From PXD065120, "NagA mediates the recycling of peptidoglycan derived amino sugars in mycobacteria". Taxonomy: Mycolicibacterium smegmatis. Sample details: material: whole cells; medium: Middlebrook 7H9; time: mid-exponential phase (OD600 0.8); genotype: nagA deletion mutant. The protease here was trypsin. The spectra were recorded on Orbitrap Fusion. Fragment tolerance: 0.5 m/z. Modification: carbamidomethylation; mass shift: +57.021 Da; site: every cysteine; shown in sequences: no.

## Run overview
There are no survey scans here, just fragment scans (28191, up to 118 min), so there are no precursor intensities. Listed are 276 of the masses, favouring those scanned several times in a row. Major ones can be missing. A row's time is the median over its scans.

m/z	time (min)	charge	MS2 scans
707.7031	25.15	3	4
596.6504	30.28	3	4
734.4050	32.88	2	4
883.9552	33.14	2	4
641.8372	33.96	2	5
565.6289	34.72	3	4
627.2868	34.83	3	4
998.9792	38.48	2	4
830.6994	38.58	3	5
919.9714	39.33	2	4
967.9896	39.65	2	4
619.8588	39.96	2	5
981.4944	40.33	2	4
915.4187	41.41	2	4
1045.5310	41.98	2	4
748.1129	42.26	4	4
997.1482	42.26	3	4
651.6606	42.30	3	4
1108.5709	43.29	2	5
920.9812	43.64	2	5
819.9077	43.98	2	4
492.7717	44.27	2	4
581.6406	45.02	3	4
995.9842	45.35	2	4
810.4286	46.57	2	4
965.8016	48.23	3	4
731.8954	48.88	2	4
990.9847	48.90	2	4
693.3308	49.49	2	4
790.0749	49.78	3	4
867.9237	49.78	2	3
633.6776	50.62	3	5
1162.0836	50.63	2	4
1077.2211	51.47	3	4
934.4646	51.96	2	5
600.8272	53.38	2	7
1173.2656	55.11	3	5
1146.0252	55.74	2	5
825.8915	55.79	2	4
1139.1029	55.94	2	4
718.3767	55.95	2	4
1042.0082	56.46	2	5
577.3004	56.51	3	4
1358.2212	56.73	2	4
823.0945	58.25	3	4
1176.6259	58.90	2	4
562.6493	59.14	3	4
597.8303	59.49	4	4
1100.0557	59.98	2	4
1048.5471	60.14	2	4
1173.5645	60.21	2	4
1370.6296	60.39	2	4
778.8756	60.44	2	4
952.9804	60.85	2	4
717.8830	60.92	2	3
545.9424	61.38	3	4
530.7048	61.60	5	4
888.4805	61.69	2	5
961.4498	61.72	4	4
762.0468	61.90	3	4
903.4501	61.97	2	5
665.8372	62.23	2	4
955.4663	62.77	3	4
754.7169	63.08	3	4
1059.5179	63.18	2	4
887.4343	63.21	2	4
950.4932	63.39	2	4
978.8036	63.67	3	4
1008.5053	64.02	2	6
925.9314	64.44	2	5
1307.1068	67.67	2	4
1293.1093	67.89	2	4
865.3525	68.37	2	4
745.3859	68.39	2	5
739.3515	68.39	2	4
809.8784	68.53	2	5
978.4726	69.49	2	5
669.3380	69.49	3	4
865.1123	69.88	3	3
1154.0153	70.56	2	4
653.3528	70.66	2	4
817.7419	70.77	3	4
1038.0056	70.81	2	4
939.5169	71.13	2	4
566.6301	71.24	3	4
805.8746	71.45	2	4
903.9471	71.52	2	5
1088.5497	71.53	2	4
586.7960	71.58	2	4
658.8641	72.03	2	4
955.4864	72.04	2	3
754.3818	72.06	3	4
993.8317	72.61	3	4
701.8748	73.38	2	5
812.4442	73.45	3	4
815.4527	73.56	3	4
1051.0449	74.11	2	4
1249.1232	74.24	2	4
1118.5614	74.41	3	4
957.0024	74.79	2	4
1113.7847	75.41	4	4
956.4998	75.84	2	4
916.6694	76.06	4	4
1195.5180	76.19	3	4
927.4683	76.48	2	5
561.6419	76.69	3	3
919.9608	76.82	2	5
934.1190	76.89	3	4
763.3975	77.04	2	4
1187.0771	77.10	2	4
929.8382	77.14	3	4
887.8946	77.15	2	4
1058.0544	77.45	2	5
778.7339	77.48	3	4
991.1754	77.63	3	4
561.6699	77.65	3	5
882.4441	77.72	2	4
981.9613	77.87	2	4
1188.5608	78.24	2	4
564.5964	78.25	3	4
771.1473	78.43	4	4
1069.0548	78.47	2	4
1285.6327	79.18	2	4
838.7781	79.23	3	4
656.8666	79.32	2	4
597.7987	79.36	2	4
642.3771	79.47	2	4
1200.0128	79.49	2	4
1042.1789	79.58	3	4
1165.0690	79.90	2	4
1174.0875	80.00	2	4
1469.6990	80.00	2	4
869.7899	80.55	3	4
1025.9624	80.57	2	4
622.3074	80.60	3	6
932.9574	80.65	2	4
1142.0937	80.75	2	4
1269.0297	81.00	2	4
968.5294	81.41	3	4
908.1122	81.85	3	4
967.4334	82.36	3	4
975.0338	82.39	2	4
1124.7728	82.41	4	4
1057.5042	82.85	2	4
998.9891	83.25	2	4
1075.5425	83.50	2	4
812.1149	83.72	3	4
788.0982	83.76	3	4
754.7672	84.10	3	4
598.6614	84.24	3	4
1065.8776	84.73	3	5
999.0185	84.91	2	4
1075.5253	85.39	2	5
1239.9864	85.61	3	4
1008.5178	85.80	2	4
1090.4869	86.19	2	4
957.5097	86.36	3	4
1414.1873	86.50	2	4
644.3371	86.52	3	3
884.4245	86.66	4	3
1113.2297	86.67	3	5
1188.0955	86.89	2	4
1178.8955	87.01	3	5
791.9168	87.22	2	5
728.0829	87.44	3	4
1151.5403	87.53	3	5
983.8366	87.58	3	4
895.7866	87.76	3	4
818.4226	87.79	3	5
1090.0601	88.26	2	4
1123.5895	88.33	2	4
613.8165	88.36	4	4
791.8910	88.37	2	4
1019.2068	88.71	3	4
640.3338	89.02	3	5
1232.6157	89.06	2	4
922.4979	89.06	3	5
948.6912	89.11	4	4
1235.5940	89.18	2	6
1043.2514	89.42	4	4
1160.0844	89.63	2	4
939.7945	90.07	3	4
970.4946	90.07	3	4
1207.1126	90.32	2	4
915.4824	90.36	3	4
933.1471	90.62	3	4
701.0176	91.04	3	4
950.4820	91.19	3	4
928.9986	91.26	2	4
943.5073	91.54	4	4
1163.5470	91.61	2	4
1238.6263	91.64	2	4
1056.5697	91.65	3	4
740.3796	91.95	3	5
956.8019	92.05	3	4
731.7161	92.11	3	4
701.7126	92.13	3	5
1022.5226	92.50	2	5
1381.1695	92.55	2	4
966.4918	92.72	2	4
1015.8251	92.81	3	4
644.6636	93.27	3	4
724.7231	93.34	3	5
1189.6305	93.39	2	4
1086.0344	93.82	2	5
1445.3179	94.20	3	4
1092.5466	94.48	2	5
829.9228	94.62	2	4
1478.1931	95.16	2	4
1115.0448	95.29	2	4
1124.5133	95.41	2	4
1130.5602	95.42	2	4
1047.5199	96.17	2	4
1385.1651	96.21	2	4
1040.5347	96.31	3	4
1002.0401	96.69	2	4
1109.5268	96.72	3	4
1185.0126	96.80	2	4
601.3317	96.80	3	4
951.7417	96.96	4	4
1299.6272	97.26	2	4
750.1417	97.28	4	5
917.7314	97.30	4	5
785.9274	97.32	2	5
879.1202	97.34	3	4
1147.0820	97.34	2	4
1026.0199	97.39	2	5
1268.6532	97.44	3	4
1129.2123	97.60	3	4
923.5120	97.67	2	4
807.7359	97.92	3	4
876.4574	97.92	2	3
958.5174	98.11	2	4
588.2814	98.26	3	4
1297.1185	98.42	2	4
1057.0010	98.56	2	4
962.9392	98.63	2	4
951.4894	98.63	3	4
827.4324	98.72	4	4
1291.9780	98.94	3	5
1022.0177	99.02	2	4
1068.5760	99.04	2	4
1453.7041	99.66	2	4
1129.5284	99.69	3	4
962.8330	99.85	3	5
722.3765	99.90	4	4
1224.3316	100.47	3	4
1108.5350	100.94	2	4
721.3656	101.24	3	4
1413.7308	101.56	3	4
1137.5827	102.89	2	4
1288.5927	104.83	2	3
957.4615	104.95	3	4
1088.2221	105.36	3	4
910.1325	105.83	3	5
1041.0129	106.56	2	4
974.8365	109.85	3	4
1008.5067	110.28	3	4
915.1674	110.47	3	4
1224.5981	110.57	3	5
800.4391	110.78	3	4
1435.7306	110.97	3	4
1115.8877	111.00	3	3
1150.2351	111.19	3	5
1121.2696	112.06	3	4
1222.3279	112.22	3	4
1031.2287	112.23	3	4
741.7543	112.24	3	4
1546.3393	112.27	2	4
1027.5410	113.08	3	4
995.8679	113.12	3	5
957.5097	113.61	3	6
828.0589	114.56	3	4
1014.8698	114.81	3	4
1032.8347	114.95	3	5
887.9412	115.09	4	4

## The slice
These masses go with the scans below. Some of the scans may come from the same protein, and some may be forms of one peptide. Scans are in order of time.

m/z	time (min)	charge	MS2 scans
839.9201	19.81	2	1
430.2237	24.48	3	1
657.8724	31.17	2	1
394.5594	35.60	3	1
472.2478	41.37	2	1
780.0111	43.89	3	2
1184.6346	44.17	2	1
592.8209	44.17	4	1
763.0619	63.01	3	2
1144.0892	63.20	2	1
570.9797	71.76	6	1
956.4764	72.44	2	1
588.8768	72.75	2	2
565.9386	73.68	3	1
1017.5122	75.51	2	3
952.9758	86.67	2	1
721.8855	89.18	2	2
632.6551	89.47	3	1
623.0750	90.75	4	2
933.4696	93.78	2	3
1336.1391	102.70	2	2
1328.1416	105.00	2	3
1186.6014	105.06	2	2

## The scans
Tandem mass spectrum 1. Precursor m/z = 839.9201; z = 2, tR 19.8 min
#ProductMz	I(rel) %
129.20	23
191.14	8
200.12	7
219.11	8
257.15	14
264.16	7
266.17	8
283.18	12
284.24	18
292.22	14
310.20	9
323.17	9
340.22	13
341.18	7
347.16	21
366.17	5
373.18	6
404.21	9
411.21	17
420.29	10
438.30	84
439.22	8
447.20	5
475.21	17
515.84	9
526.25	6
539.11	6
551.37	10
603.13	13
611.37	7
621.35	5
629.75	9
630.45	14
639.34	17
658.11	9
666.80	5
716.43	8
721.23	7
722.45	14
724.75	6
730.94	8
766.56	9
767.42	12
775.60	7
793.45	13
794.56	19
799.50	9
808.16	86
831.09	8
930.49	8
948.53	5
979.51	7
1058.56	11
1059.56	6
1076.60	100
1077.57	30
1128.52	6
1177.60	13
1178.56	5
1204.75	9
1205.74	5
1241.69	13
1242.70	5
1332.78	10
Assignments: 129.20 is y1-H2O, 191.14 is a2, 219.11 is b2, 266.17 is y2-H2O, 284.24 is y2, 323.17 is y3-H2O, 347.16 is b3, 404.21 is b4, 420.29 is y4-H2O, 438.30 is y4, 439.22 is y4 13C, 447.20 is a5, 475.21 is b5, 539.11 is y11^2, 551.37 is y5, 603.13 is y12^2, 621.35 is b13^2, 658.11 is y14-H2O^2, 730.94 is y15^2, 766.56 is y16^2, 793.45 is y8, 831.09 is precursor-H2O^2, 979.51 is y10, 1058.56 is y11-H2O, 1076.60 is y11, 1077.57 is y11 13C, 1128.52 is b12, 1204.75 is y12, 1205.74 is y12 13C, 1241.69 is b13, 1242.70 is b13 13C, 1332.78 is y14
Plausible peptides:
  M[+15.9949]AQGAKPGEGGQLPGHK: confident
Source protein: Ferredoxin-dependent glutamate synthase 1 (MSMEG_6459, A0R684)

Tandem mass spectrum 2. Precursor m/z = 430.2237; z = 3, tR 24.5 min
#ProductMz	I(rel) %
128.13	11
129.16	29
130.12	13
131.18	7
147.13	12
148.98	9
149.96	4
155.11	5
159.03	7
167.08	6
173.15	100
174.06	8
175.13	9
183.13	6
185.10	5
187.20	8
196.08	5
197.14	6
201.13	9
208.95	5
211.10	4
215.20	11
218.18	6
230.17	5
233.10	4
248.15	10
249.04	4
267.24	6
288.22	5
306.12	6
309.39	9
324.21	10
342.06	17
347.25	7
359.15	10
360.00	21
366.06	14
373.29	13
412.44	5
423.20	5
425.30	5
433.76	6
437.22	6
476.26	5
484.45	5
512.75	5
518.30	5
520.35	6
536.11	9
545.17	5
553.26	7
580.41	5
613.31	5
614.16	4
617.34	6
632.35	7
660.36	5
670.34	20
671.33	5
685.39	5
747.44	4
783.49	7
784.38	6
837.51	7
Assignments: 129.16 is y1-H2O, 147.13 is y1, 173.15 is a2, 183.13 is b2-H2O, 201.13 is b2, 248.15 is y2, 347.25 is y3, 359.15 is b4, 476.26 is y4, 613.31 is y5, 670.34 is y6, 671.33 is y6 13C, 783.49 is y7
Plausible peptides:
  TVGTM[+15.9949]LGHEVTK: confident
Source protein: Ferredoxin-dependent glutamate synthase 1 (MSMEG_6459, A0R684)

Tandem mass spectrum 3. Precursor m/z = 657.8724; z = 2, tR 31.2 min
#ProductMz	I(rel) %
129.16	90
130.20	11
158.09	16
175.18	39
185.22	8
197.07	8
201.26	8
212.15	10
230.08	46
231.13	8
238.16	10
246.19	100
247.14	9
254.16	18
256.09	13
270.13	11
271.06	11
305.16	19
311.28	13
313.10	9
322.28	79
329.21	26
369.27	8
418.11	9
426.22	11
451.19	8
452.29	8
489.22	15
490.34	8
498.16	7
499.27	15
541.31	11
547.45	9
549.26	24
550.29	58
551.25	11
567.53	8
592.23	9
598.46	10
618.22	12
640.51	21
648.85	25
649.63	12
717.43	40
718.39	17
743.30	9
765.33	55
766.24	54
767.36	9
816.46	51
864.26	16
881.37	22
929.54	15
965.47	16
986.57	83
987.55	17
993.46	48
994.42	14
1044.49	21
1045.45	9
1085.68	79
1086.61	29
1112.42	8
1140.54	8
Assignments: 158.09 is y1-NH3, 175.18 is y1, 212.15 is b2-H2O, 230.08 is b2, 246.19 is y2, 311.28 is b3-H2O, 329.21 is b3, 369.27 is b4-NH3, 418.11 is y4, 489.22 is y5, 499.27 is b5, 598.46 is b6, 618.22 is y6, 648.85 is precursor-H2O^2, 717.43 is y7, 718.39 is y7 13C, 816.46 is y8, 929.54 is y9, 986.57 is y10, 987.55 is y10 13C, 1085.68 is y11, 1086.61 is y11 13C, 1140.54 is b12
Plausible peptides:
  TKVGLVVEAGDAR: confident
Source protein: Ferredoxin-dependent glutamate synthase 1 (MSMEG_6459, A0R684)

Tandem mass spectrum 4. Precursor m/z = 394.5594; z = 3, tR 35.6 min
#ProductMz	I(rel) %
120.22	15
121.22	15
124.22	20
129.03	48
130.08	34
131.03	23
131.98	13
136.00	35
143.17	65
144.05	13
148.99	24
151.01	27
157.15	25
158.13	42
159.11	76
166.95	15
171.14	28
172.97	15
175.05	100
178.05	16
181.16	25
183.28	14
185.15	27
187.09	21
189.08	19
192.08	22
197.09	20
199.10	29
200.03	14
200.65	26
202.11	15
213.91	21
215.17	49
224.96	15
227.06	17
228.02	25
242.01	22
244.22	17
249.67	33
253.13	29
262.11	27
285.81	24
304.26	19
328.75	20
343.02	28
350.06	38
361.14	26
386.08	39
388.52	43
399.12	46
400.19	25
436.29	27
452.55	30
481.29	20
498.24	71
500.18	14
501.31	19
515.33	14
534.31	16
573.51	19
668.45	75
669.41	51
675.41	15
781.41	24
Assignments: 175.05 is y1, 215.17 is a2, 249.67 is y4^2, 262.11 is y2, 388.52 is precursor-H2O^3, 399.12 is y3, 498.24 is y4, 668.45 is y6, 781.41 is y7
Plausible peptides:
  LESALGIVHSR: confident
Source protein: Ferredoxin-dependent glutamate synthase 1 (MSMEG_6459, A0R684)

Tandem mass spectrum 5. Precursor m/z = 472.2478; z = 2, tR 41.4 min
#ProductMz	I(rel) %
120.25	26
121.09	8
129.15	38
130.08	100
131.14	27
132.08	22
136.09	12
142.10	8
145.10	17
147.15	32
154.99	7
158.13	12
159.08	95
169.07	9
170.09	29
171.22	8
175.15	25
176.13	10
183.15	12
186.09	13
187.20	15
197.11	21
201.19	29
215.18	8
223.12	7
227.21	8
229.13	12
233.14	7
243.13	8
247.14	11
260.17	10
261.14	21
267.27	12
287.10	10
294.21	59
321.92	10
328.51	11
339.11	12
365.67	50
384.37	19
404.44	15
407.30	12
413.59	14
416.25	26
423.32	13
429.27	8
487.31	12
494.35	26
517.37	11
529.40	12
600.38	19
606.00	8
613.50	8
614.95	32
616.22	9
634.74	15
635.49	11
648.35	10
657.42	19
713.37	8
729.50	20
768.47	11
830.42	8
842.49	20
Assignments: 120.25 is immonium F, 129.15 is y1-H2O, 130.08 is y1-NH3, 136.09 is immonium Y, 142.10 is b2-NH3, 147.15 is y1, 159.08 is b2, 287.10 is b3, 294.21 is y2, 407.30 is y3, 494.35 is y4, 657.42 is y5, 768.47 is y6-NH3, 842.49 is y7
Plausible peptides:
  TGQYSIFK: confident
Source protein: Ferredoxin-dependent glutamate synthase 1 (MSMEG_6459, A0R684)

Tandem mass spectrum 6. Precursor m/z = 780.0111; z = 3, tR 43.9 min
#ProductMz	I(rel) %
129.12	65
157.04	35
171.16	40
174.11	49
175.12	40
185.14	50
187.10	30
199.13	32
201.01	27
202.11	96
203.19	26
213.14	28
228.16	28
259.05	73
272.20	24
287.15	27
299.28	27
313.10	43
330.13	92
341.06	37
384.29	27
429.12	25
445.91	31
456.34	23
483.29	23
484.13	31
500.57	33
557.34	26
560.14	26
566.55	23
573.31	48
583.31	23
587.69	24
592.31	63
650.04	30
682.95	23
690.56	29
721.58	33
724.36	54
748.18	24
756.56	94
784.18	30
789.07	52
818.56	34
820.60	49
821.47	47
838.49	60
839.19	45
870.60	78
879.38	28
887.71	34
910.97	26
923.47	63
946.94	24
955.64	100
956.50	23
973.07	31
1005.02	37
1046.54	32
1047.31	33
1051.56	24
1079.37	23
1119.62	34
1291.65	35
Assignments: 157.04 is y1-H2O, 174.11 is a2, 202.11 is b2, 259.05 is b3, 272.20 is y3-NH3, 330.13 is b4, 429.12 is b5, 483.29 is b6-NH3 or b11-H2O^2, 592.31 is y10^2, 650.04 is y11^2, 756.56 is y14^2, 870.60 is y16^2, 910.97 is y17-H2O^2, 955.64 is y18^2, 1005.02 is y19^2, 1046.54 is y9
Plausible peptides:
  NSGAVAVVEGVGDHGCEYM[+15.9949]TGGR: confident
Source protein: Ferredoxin-dependent glutamate synthase 1 (MSMEG_6459, A0R684)

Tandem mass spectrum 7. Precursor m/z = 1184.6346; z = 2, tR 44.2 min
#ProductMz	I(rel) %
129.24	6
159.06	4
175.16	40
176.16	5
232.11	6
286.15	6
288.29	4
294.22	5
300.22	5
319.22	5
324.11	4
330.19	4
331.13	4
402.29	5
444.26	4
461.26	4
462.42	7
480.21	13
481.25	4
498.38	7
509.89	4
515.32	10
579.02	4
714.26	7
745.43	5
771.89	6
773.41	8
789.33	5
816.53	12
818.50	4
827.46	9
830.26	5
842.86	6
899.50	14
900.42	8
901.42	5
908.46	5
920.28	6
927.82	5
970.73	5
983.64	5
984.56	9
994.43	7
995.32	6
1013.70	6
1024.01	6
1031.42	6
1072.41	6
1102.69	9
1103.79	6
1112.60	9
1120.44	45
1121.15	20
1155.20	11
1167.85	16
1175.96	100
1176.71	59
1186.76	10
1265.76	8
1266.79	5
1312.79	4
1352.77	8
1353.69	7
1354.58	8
Assignments: 159.06 is a2, 175.16 is y1, 286.15 is y2-NH3, 324.11 is b3, 402.29 is y3, 480.21 is b4, 481.25 is b4 13C, 498.38 is y4-NH3, 515.32 is y4, 745.43 is a7, 773.41 is b7, 899.50 is y8, 900.42 is y8 13C, 983.64 is b9, 1112.60 is b10, 1120.44 is y20^2, 1175.96 is precursor-H2O^2, 1312.79 is a12
Plausible peptides:
  EGHRPPVPIEEVEPASEIVKR: confident
Source protein: Ferredoxin-dependent glutamate synthase 1 (MSMEG_6459, A0R684)

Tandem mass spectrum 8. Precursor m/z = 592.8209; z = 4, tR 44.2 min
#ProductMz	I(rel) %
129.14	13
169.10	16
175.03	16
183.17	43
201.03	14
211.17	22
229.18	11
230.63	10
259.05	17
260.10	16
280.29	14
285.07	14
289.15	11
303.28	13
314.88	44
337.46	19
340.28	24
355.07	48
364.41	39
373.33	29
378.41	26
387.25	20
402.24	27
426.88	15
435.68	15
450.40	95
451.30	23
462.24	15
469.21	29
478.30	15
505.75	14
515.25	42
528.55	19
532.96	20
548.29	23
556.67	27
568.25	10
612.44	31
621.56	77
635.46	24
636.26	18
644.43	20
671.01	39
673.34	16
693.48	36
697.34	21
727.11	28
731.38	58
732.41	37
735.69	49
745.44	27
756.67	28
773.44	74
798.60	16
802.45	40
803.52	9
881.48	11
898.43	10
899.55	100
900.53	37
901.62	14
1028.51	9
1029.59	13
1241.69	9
The same neutral mass as scan 7, in a different charge state and at about the same time. Recurring here: that scan's b7, y1, y3, y4 and y8.
Assignments: 169.10 is b2-H2O, 175.03 is y1, 289.15 is b5^2, 303.28 is y2, 387.25 is b7^2, 402.24 is y3, 435.68 is b8^2, 450.40 is y8^2, 462.24 is b4-H2O, 515.25 is y4, 556.67 is b10^2, 612.44 is b11-H2O^2, 621.56 is b11^2, 644.43 is y5, 671.01 is b12^2, 693.48 is y12^2, 731.38 is y6, 735.69 is b13^2, 773.44 is b7, 798.60 is y14^2, 802.45 is y7, 803.52 is y7 13C, 881.48 is y8-H2O, 899.55 is y8, 900.53 is y8 13C, 1028.51 is y9, 1241.69 is b11
Plausible peptides:
  EGHRPPVPIEEVEPASEIVKR: confident
Source protein: Ferredoxin-dependent glutamate synthase 1 (MSMEG_6459, A0R684)

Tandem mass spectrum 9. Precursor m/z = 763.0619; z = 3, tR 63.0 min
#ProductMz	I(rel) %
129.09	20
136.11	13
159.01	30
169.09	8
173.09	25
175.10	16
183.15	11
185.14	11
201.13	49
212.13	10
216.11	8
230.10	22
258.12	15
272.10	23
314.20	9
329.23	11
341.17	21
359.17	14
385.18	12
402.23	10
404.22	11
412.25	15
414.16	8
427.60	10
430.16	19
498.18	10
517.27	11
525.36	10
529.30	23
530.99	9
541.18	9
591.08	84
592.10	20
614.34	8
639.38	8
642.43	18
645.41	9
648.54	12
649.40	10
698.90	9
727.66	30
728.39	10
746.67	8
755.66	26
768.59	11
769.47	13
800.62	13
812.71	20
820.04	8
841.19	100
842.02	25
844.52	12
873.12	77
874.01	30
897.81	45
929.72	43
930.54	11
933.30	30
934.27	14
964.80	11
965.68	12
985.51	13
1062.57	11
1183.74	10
Assignments: 159.01 is b2, 175.10 is y1, 230.10 is b3, 272.10 is y2, 341.17 is b4-H2O, 359.17 is b4, 430.16 is b5, 591.08 is y11^2, 648.54 is y12^2, 698.90 is y13^2, 727.66 is y14^2, 844.52 is y16^2, 873.12 is y17^2, 929.72 is y18^2, 1062.57 is y10-NH3
Plausible peptides:
  TGAEALGSM[+15.9949]GTDTPIAVLSARPR: confident
Source protein: Ferredoxin-dependent glutamate synthase 1 (MSMEG_6459, A0R684)

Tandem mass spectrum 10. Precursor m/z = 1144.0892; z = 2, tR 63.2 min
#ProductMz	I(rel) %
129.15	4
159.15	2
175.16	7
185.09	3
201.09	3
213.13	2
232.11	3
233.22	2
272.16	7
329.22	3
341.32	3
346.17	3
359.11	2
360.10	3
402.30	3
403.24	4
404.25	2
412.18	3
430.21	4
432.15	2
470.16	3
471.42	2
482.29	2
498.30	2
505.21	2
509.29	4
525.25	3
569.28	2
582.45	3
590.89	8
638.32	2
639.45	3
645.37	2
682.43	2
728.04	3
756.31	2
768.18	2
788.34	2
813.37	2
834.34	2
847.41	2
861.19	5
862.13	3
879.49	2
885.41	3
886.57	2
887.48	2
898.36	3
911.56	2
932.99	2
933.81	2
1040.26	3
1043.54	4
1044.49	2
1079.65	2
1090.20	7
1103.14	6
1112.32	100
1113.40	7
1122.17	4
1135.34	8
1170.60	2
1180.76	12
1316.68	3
The same neutral mass as scan 9, in a different charge state and at about the same time. Shared peaks include that scan's b2, b4, b5, y1, y2 and y11^2.
Assignments: 159.15 is b2, 175.16 is y1, 272.16 is y2, 359.11 is b4, 402.30 is a5, 412.18 is b5-H2O, 430.21 is b5, 482.29 is y4-NH3, 525.25 is b6-H2O, 569.28 is y5-NH3, 590.89 is y11^2, 682.43 is y6-NH3, 834.34 is b9, 1079.65 is y10, 1180.76 is y11
Plausible peptides:
  TGAEALGSM[+15.9949]GTDTPIAVLSARPR: probable
Source protein: Ferredoxin-dependent glutamate synthase 1 (MSMEG_6459, A0R684)

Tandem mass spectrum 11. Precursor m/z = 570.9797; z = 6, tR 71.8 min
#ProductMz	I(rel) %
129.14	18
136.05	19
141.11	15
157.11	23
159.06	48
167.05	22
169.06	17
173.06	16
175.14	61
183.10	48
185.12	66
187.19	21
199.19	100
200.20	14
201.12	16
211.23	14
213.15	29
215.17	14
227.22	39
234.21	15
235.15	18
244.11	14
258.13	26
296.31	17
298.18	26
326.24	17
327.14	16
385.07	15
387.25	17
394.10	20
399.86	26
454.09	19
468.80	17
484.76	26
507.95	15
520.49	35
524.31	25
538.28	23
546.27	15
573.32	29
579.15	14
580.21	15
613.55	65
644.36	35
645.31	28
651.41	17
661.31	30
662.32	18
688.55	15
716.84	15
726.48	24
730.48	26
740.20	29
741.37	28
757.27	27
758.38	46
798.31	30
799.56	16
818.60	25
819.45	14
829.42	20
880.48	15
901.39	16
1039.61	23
Assignments: 157.11 is y1-H2O, 175.14 is y1, 199.19 is a2, 227.22 is b2, 298.18 is a3, 326.24 is b3, 387.25 is y3, 520.49 is y9^2, 524.31 is y4, 613.55 is y11^2, 644.36 is y5-NH3, 661.31 is y5, 726.48 is y13^2, 798.31 is y6, 818.60 is y15^2, 880.48 is y7-NH3, 1039.61 is y9
Plausible peptides:
  IIVLSDRESNETM[+15.9949]APIPSLLSVAAVHHHLVR: probable
Source protein: Ferredoxin-dependent glutamate synthase 1 (MSMEG_6459, A0R684)

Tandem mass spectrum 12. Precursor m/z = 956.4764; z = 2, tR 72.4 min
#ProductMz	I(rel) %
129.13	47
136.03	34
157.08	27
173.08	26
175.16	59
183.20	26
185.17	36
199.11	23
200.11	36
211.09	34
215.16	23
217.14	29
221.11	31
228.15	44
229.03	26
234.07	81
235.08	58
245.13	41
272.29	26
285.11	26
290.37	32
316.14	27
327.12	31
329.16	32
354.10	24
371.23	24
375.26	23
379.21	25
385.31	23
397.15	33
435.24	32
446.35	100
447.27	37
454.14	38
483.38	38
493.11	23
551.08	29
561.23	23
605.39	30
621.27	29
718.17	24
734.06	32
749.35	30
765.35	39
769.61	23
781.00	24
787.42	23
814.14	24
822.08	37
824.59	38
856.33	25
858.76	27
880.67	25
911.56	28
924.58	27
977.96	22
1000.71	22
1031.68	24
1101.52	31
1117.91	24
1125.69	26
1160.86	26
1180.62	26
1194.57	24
Assignments: 157.08 is y1-H2O, 173.08 is a2, 175.16 is y1, 183.20 is b2-H2O, 435.24 is b4, 561.23 is y4, 605.39 is b6, 787.42 is y6, 856.33 is y14^2, 1125.69 is b10, 1194.57 is y9
Plausible peptides:
  SLPHAVLM[+15.9949]M[+15.9949]IPEAWER: probable
Source protein: Ferredoxin-dependent glutamate synthase 1 (MSMEG_6459, A0R684)

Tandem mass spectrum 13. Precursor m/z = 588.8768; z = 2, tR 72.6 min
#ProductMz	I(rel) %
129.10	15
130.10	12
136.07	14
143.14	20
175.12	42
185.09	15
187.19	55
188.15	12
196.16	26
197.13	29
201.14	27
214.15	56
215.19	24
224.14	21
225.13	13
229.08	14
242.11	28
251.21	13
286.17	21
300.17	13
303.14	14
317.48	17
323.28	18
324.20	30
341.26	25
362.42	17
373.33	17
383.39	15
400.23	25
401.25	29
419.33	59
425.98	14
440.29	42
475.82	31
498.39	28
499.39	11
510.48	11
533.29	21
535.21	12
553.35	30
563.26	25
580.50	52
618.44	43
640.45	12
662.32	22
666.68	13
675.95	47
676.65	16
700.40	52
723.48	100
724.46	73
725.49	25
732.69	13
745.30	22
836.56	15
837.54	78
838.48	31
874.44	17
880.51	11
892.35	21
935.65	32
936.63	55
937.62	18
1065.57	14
Assignments: 175.12 is y1, 214.15 is a2, 224.14 is b2-H2O, 242.11 is b2, 323.28 is b3-H2O, 324.20 is b3-NH3, 341.26 is b3, 362.42 is y6^2, 401.25 is y3, 498.39 is y4, 499.39 is y4 13C, 533.29 is b5-H2O, 662.32 is b6-NH3, 723.48 is y6, 836.56 is y7, 935.65 is y8
Plausible peptides:
  QIVLPQPILR: confident
Source protein: Ferredoxin-dependent glutamate synthase 1 (MSMEG_6459, A0R684)

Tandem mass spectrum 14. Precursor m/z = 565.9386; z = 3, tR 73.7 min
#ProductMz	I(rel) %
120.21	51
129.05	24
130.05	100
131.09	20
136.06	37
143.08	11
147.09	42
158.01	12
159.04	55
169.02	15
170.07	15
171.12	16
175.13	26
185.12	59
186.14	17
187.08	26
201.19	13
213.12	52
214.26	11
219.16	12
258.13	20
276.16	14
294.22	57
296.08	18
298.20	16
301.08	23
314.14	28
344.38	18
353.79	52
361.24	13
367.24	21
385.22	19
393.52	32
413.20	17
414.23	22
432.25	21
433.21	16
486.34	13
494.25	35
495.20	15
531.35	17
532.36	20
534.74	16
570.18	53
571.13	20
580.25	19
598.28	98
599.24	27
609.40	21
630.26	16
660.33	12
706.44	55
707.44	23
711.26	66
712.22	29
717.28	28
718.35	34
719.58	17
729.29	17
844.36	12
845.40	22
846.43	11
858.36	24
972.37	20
Assignments: 120.21 is immonium F, 136.06 is immonium Y, 147.09 is y1, 159.04 is a2, 187.08 is b2, 276.16 is y2-H2O, 294.22 is y2, 353.79 is y6^2, 494.25 is y4, 495.20 is y4 13C, 598.28 is b5-H2O, 599.24 is b5-H2O 13C, 609.40 is y5 or y10^2, 706.44 is y6, 707.44 is y6 13C, 729.29 is b6, 858.36 is b7-H2O
Plausible peptides:
  EGEYHLFNPDTVFK: confident
Source protein: Ferredoxin-dependent glutamate synthase 1 (MSMEG_6459, A0R684)

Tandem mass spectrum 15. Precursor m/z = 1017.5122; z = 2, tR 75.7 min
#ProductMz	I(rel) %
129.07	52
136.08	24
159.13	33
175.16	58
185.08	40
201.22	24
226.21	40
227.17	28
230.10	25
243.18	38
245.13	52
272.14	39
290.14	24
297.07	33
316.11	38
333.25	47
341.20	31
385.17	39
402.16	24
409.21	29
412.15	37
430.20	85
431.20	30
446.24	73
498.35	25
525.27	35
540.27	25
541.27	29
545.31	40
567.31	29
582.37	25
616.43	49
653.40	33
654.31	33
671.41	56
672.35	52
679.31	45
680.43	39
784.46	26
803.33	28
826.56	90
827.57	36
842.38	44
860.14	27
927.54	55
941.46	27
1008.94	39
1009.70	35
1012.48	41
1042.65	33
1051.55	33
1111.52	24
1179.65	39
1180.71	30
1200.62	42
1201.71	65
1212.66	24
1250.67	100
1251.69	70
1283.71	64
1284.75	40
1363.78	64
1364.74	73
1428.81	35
Compared with scan 10, this peptide measures about 253.15 Da lighter. Shared peaks include that scan's b2, b5 and y1. Moved by the same mass: scan 10's y10 to 826.56 (y8 here), y11 to 927.54 (y9 here).
Assignments: 159.13 is b2, 175.16 is y1, 230.10 is b3, 333.25 is y3, 341.20 is b4-H2O, 402.16 is a5, 412.15 is b5-H2O, 430.20 is b5, 431.20 is b5 13C, 446.24 is y4, 525.27 is b6-H2O, 545.31 is y5, 582.37 is b7-H2O, 616.43 is y6, 803.33 is y16^2, 826.56 is y8, 827.57 is y8 13C, 927.54 is y9, 1042.65 is y10, 1200.62 is y12
Plausible peptides:
  TGAEALGSM[+15.9949]GTDTPIAVLSAR: confident
Source protein: Ferredoxin-dependent glutamate synthase 1 (MSMEG_6459, A0R684)

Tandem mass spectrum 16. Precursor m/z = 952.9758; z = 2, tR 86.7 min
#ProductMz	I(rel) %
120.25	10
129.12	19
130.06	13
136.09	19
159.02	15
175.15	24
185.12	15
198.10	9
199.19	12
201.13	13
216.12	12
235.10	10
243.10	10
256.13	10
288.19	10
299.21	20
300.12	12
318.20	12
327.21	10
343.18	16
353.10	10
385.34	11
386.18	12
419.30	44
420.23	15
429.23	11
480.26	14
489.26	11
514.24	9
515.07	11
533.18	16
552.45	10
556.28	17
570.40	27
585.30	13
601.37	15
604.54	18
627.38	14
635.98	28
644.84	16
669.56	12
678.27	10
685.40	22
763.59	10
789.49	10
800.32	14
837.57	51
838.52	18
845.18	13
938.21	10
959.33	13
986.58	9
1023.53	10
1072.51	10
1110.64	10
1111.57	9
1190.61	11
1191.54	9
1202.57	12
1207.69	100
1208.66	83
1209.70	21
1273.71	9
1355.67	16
Assignments: 159.02 is immonium W, 175.15 is y1, 235.10 is b2, 318.20 is b3-H2O, 419.30 is y3, 420.23 is y3 13C, 533.18 is b5-H2O, 556.28 is y4, 604.54 is y10^2, 627.38 is y5, 837.57 is y7, 838.52 is y7 13C, 1023.53 is y8, 1110.64 is y9, 1111.57 is y9 13C, 1190.61 is y10-NH3, 1191.54 is y10-NH3 13C, 1207.69 is y10, 1208.66 is y10 13C
Plausible peptides:
  FSTNTFPSWPLAHPFR: confident
Source protein: Ferredoxin-dependent glutamate synthase 1 (MSMEG_6459, A0R684)

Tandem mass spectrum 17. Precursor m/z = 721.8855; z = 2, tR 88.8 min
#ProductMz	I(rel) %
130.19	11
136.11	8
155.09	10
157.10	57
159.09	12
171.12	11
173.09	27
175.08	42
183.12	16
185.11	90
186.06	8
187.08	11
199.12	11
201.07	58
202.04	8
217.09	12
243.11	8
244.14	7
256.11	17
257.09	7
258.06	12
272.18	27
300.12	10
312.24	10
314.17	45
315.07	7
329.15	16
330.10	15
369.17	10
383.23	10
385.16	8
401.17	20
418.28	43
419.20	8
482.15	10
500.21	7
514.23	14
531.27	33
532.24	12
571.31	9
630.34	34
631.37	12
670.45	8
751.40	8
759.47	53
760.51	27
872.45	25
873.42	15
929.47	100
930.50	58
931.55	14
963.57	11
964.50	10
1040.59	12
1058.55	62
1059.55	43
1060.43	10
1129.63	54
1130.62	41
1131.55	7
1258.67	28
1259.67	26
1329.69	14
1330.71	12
Assignments: 157.10 is a2 or y1-H2O, 159.09 is immonium W, 175.08 is y1, 185.11 is b2, 314.17 is b3, 385.16 is b4, 401.17 is y3-NH3, 418.28 is y3, 419.20 is y3 13C, 514.23 is b5, 531.27 is y4, 532.24 is y4 13C, 571.31 is b6, 630.34 is y5, 631.37 is y5 13C, 759.47 is y6, 760.51 is y6 13C, 872.45 is y7, 873.42 is y7 13C, 929.47 is y8, 930.50 is y8 13C, 1040.59 is y9-H2O, 1058.55 is y9, 1059.55 is y9 13C, 1129.63 is y10, 1130.62 is y10 13C, 1258.67 is y11, 1259.67 is y11 13C, 1329.69 is y12, 1330.71 is y12 13C
Plausible peptides:
  IAEAEGLEVLGWR: confident
Source protein: Ferredoxin-dependent glutamate synthase 1 (MSMEG_6459, A0R684)

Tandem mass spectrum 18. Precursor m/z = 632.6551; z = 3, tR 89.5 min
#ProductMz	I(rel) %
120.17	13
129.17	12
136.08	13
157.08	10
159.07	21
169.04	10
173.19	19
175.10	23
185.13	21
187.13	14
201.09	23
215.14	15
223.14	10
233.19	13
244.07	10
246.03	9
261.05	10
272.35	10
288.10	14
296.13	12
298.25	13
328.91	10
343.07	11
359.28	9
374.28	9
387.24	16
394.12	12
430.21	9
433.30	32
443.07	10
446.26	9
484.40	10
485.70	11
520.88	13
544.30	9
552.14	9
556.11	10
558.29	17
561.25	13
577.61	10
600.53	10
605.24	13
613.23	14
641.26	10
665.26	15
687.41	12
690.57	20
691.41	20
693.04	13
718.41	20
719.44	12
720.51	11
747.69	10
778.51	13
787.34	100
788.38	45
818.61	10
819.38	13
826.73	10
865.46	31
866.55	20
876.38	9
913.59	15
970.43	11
Against scan 12, the neutral mass is about 15.99 Da lighter. Recurring here: that scan's b6, y1, y4 and y6.
Assignments: 157.08 is y1-H2O, 159.07 is immonium W, 175.10 is y1, 201.09 is b2, 298.25 is b3, 433.30 is b8^2, 561.25 is y4, 605.24 is b6, 718.41 is b7, 719.44 is b7 13C, 787.34 is y6, 788.38 is y6 13C, 865.46 is b8, 866.55 is b8 13C
Plausible peptides:
  SLPHAVLM[+15.9949]MIPEAWER: probable
Source protein: Ferredoxin-dependent glutamate synthase 1 (MSMEG_6459, A0R684)

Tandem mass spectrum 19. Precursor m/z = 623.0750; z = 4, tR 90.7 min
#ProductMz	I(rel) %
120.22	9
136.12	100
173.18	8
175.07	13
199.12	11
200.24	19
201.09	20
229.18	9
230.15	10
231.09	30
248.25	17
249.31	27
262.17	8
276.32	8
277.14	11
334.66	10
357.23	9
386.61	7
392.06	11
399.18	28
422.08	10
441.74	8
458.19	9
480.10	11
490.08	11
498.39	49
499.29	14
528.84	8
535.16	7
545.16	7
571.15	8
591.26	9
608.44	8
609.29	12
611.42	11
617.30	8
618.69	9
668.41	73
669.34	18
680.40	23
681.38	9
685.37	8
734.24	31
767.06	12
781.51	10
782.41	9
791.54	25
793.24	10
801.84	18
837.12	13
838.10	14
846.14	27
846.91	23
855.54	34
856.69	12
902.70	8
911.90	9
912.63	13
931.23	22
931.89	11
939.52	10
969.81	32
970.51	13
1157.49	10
Compared with scan 4, the neutral mass is about 1307.61 Da heavier. Shared peaks include scan 4's y1, y2, y3, y4, y6 and y7.
Assignments: 120.22 is immonium F, 136.12 is immonium Y, 175.07 is y1, 200.24 is y3^2, 248.25 is a2, 262.17 is y2, 276.32 is b2, 399.18 is y3, 422.08 is b3-NH3, 498.39 is y4, 499.29 is y4 13C, 591.26 is y11^2, 608.44 is y16^3, 611.42 is y5, 618.69 is precursor-H2O^4, 668.41 is y6, 734.24 is y13^2, 781.51 is y7, 791.54 is y14^2, 855.54 is y15^2, 911.90 is y16^2 or b15^2, 939.52 is y9, 969.81 is y17^2
Plausible peptides:
  QFYLDLQDERLESALGIVHSR: confident
Source protein: Ferredoxin-dependent glutamate synthase 1 (MSMEG_6459, A0R684)

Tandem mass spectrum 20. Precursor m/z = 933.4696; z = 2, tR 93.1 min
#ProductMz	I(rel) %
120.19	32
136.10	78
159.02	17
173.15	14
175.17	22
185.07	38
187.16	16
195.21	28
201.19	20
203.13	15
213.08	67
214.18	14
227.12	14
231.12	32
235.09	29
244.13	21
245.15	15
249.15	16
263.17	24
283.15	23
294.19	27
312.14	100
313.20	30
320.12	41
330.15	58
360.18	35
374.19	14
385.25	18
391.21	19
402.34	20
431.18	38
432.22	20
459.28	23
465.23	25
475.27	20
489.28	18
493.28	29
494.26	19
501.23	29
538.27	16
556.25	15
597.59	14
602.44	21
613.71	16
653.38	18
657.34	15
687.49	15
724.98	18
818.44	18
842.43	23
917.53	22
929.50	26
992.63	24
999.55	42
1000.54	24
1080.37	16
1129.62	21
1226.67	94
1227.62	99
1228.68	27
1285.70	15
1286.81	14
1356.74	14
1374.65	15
Assignments: 120.19 is immonium F, 136.10 is immonium Y, 203.13 is a2, 213.08 is b2-H2O, 231.12 is b2, 312.14 is b3-H2O, 330.15 is b3, 391.21 is y3-H2O, 465.23 is a4 or y8^2, 475.27 is b4-H2O, 493.28 is b4, 538.27 is y4-H2O, 556.25 is y4, 657.34 is y5, 687.49 is y12^2, 818.44 is y14^2, 842.43 is y7, 929.50 is y8, 1129.62 is y10, 1226.67 is y11, 1356.74 is y12-NH3
Plausible peptides:
  ETVYFPSLSGQTFVYK: confident
Source protein: Ferredoxin-dependent glutamate synthase 1 (MSMEG_6459, A0R684)

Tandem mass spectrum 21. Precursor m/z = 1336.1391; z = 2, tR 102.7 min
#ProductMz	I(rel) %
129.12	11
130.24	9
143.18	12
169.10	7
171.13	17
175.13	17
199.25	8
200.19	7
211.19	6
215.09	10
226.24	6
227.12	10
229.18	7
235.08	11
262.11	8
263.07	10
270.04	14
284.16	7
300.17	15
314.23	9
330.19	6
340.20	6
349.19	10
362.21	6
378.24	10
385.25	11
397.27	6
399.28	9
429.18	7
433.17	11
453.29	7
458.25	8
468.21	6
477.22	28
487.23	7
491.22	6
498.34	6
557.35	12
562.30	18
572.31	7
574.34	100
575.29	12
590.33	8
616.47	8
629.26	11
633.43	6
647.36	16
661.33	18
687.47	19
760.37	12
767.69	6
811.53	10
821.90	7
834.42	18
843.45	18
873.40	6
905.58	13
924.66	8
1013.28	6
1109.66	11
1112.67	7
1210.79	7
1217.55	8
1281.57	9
Assignments: 143.18 is a2, 171.13 is b2, 175.13 is y1, 262.11 is y2, 349.19 is y3, 385.25 is b4, 477.22 is y4, 557.35 is y5-NH3, 574.34 is y5, 575.29 is y5 13C, 629.26 is b6-H2O, 647.36 is b6, 687.47 is y6, 760.37 is b7, 834.42 is y7, 843.45 is y16^2, 905.58 is y8, 1109.66 is y10, 1112.67 is a11, 1281.57 is y12
Plausible peptides:
  AVVDFDLPEPGSYATGM[+15.9949]AFLPQSSR: confident
Source protein: Ferredoxin-dependent glutamate synthase 1 (MSMEG_6459, A0R684)

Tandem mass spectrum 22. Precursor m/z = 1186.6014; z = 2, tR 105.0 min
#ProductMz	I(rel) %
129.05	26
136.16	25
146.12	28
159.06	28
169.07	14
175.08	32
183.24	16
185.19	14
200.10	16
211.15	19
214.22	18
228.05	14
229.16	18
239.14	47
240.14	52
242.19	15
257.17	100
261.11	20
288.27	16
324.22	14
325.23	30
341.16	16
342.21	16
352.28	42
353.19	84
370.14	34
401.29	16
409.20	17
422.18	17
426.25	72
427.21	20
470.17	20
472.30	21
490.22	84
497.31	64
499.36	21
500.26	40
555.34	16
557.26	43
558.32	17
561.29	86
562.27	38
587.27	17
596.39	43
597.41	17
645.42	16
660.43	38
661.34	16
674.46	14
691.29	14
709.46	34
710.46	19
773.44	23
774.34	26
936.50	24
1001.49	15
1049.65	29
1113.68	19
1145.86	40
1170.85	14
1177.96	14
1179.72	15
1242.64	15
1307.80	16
Assignments: 136.16 is immonium Y, 175.08 is y1, 228.05 is y2-H2O, 229.16 is a2 or y2-NH3, 239.14 is b2-H2O, 240.14 is b2-NH3, 257.17 is b2, 342.21 is a3, 352.28 is b3-H2O, 353.19 is b3-NH3, 370.14 is b3, 472.30 is y4-H2O, 490.22 is y4, 499.36 is b4-H2O, 500.26 is b4-NH3, 557.26 is b5-NH3 or y10^2, 561.29 is y5, 562.27 is y5 13C, 660.43 is y6, 661.34 is y6 13C, 773.44 is y7, 1001.49 is b8, 1049.65 is y18-H2O^2, 1113.68 is y10, 1242.64 is y11
Plausible peptides:
  QQIFGYTYEELNLLVAPM[+15.9949]AR: confident
Source protein: Ferredoxin-dependent glutamate synthase 1 (MSMEG_6459, A0R684)

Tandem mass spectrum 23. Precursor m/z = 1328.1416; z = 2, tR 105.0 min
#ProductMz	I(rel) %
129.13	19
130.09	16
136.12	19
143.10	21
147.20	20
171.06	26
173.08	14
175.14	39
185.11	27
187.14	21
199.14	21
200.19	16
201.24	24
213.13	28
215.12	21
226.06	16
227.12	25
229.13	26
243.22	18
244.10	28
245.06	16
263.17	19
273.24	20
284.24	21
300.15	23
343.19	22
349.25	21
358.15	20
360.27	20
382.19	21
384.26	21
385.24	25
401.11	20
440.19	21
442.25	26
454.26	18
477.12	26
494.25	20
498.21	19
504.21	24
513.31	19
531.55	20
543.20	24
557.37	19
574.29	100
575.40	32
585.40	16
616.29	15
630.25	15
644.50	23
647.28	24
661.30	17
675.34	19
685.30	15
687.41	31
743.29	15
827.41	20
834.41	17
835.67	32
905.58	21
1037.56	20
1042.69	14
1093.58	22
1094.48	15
Against scan 21, the neutral mass is about 16.00 Da lighter. The peaks in common include scan 21's b6, y1, y3, y4, y5, y6, y7 and y8. Shifted by that mass, divided by the ion's charge: that scan's y10 to 1093.58, y16^2 to 835.67.
Assignments: 136.12 is immonium Y, 143.10 is a2, 171.06 is b2, 175.14 is y1, 349.25 is y3, 385.24 is b4, 477.12 is y4, 504.21 is a5, 574.29 is y5, 575.40 is y5 13C, 647.28 is b6, 687.41 is y6, 834.41 is y7, 835.67 is y16^2, 905.58 is y8, 1093.58 is y10, 1094.48 is y10 13C
Plausible peptides:
  AVVDFDLPEPGSYATGMAFLPQSSR: confident
Source protein: Ferredoxin-dependent glutamate synthase 1 (MSMEG_6459, A0R684)

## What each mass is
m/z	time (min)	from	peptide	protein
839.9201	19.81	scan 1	M[+15.9949]AQGAKPGEGGQLPGHK	Ferredoxin-dependent glutamate synthase 1 (A0R684)
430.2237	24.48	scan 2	TVGTM[+15.9949]LGHEVTK	Ferredoxin-dependent glutamate synthase 1 (A0R684)
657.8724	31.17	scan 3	TKVGLVVEAGDAR	Ferredoxin-dependent glutamate synthase 1 (A0R684)
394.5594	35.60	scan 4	LESALGIVHSR	Ferredoxin-dependent glutamate synthase 1 (A0R684)
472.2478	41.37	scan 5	TGQYSIFK	Ferredoxin-dependent glutamate synthase 1 (A0R684)
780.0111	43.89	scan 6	NSGAVAVVEGVGDHGCEYM[+15.9949]TGGR	Ferredoxin-dependent glutamate synthase 1 (A0R684)
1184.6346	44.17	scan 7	EGHRPPVPIEEVEPASEIVKR	Ferredoxin-dependent glutamate synthase 1 (A0R684)
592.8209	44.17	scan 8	EGHRPPVPIEEVEPASEIVKR	Ferredoxin-dependent glutamate synthase 1 (A0R684)
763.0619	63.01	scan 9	TGAEALGSM[+15.9949]GTDTPIAVLSARPR	Ferredoxin-dependent glutamate synthase 1 (A0R684)
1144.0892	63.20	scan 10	TGAEALGSM[+15.9949]GTDTPIAVLSARPR	Ferredoxin-dependent glutamate synthase 1 (A0R684)
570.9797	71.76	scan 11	IIVLSDRESNETM[+15.9949]APIPSLLSVAAVHHHLVR	Ferredoxin-dependent glutamate synthase 1 (A0R684)
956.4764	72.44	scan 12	SLPHAVLM[+15.9949]M[+15.9949]IPEAWER	Ferredoxin-dependent glutamate synthase 1 (A0R684)
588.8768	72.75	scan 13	QIVLPQPILR	Ferredoxin-dependent glutamate synthase 1 (A0R684)
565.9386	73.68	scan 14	EGEYHLFNPDTVFK	Ferredoxin-dependent glutamate synthase 1 (A0R684)
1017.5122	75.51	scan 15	TGAEALGSM[+15.9949]GTDTPIAVLSAR	Ferredoxin-dependent glutamate synthase 1 (A0R684)
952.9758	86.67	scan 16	FSTNTFPSWPLAHPFR	Ferredoxin-dependent glutamate synthase 1 (A0R684)
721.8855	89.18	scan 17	IAEAEGLEVLGWR	Ferredoxin-dependent glutamate synthase 1 (A0R684)
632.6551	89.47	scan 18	SLPHAVLM[+15.9949]MIPEAWER	Ferredoxin-dependent glutamate synthase 1 (A0R684)
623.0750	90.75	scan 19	QFYLDLQDERLESALGIVHSR	Ferredoxin-dependent glutamate synthase 1 (A0R684)
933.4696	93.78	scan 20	ETVYFPSLSGQTFVYK	Ferredoxin-dependent glutamate synthase 1 (A0R684)
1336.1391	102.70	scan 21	AVVDFDLPEPGSYATGM[+15.9949]AFLPQSSR	Ferredoxin-dependent glutamate synthase 1 (A0R684)
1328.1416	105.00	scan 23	AVVDFDLPEPGSYATGMAFLPQSSR	Ferredoxin-dependent glutamate synthase 1 (A0R684)
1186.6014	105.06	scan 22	QQIFGYTYEELNLLVAPM[+15.9949]AR	Ferredoxin-dependent glutamate synthase 1 (A0R684)

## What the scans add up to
- Scans 1, 2, 3, 4, 5, 6, 7, 8, 9, 10, 11, 12, 13, 14, 15, 16, 17, 18, 19, 20, 21, 22 and 23: 19 peptides of Ferredoxin-dependent glutamate synthase 1 (MSMEG_6459, A0R684). These scans cover residues 87-111, 123-135, 196-211, 221-257, 322-337, 479-521, 570-579, 641-671, 676-688, 827-840, 847-854, 878-898, 978-994, 1290-1301 and 1401-1423 of its 1542 residues.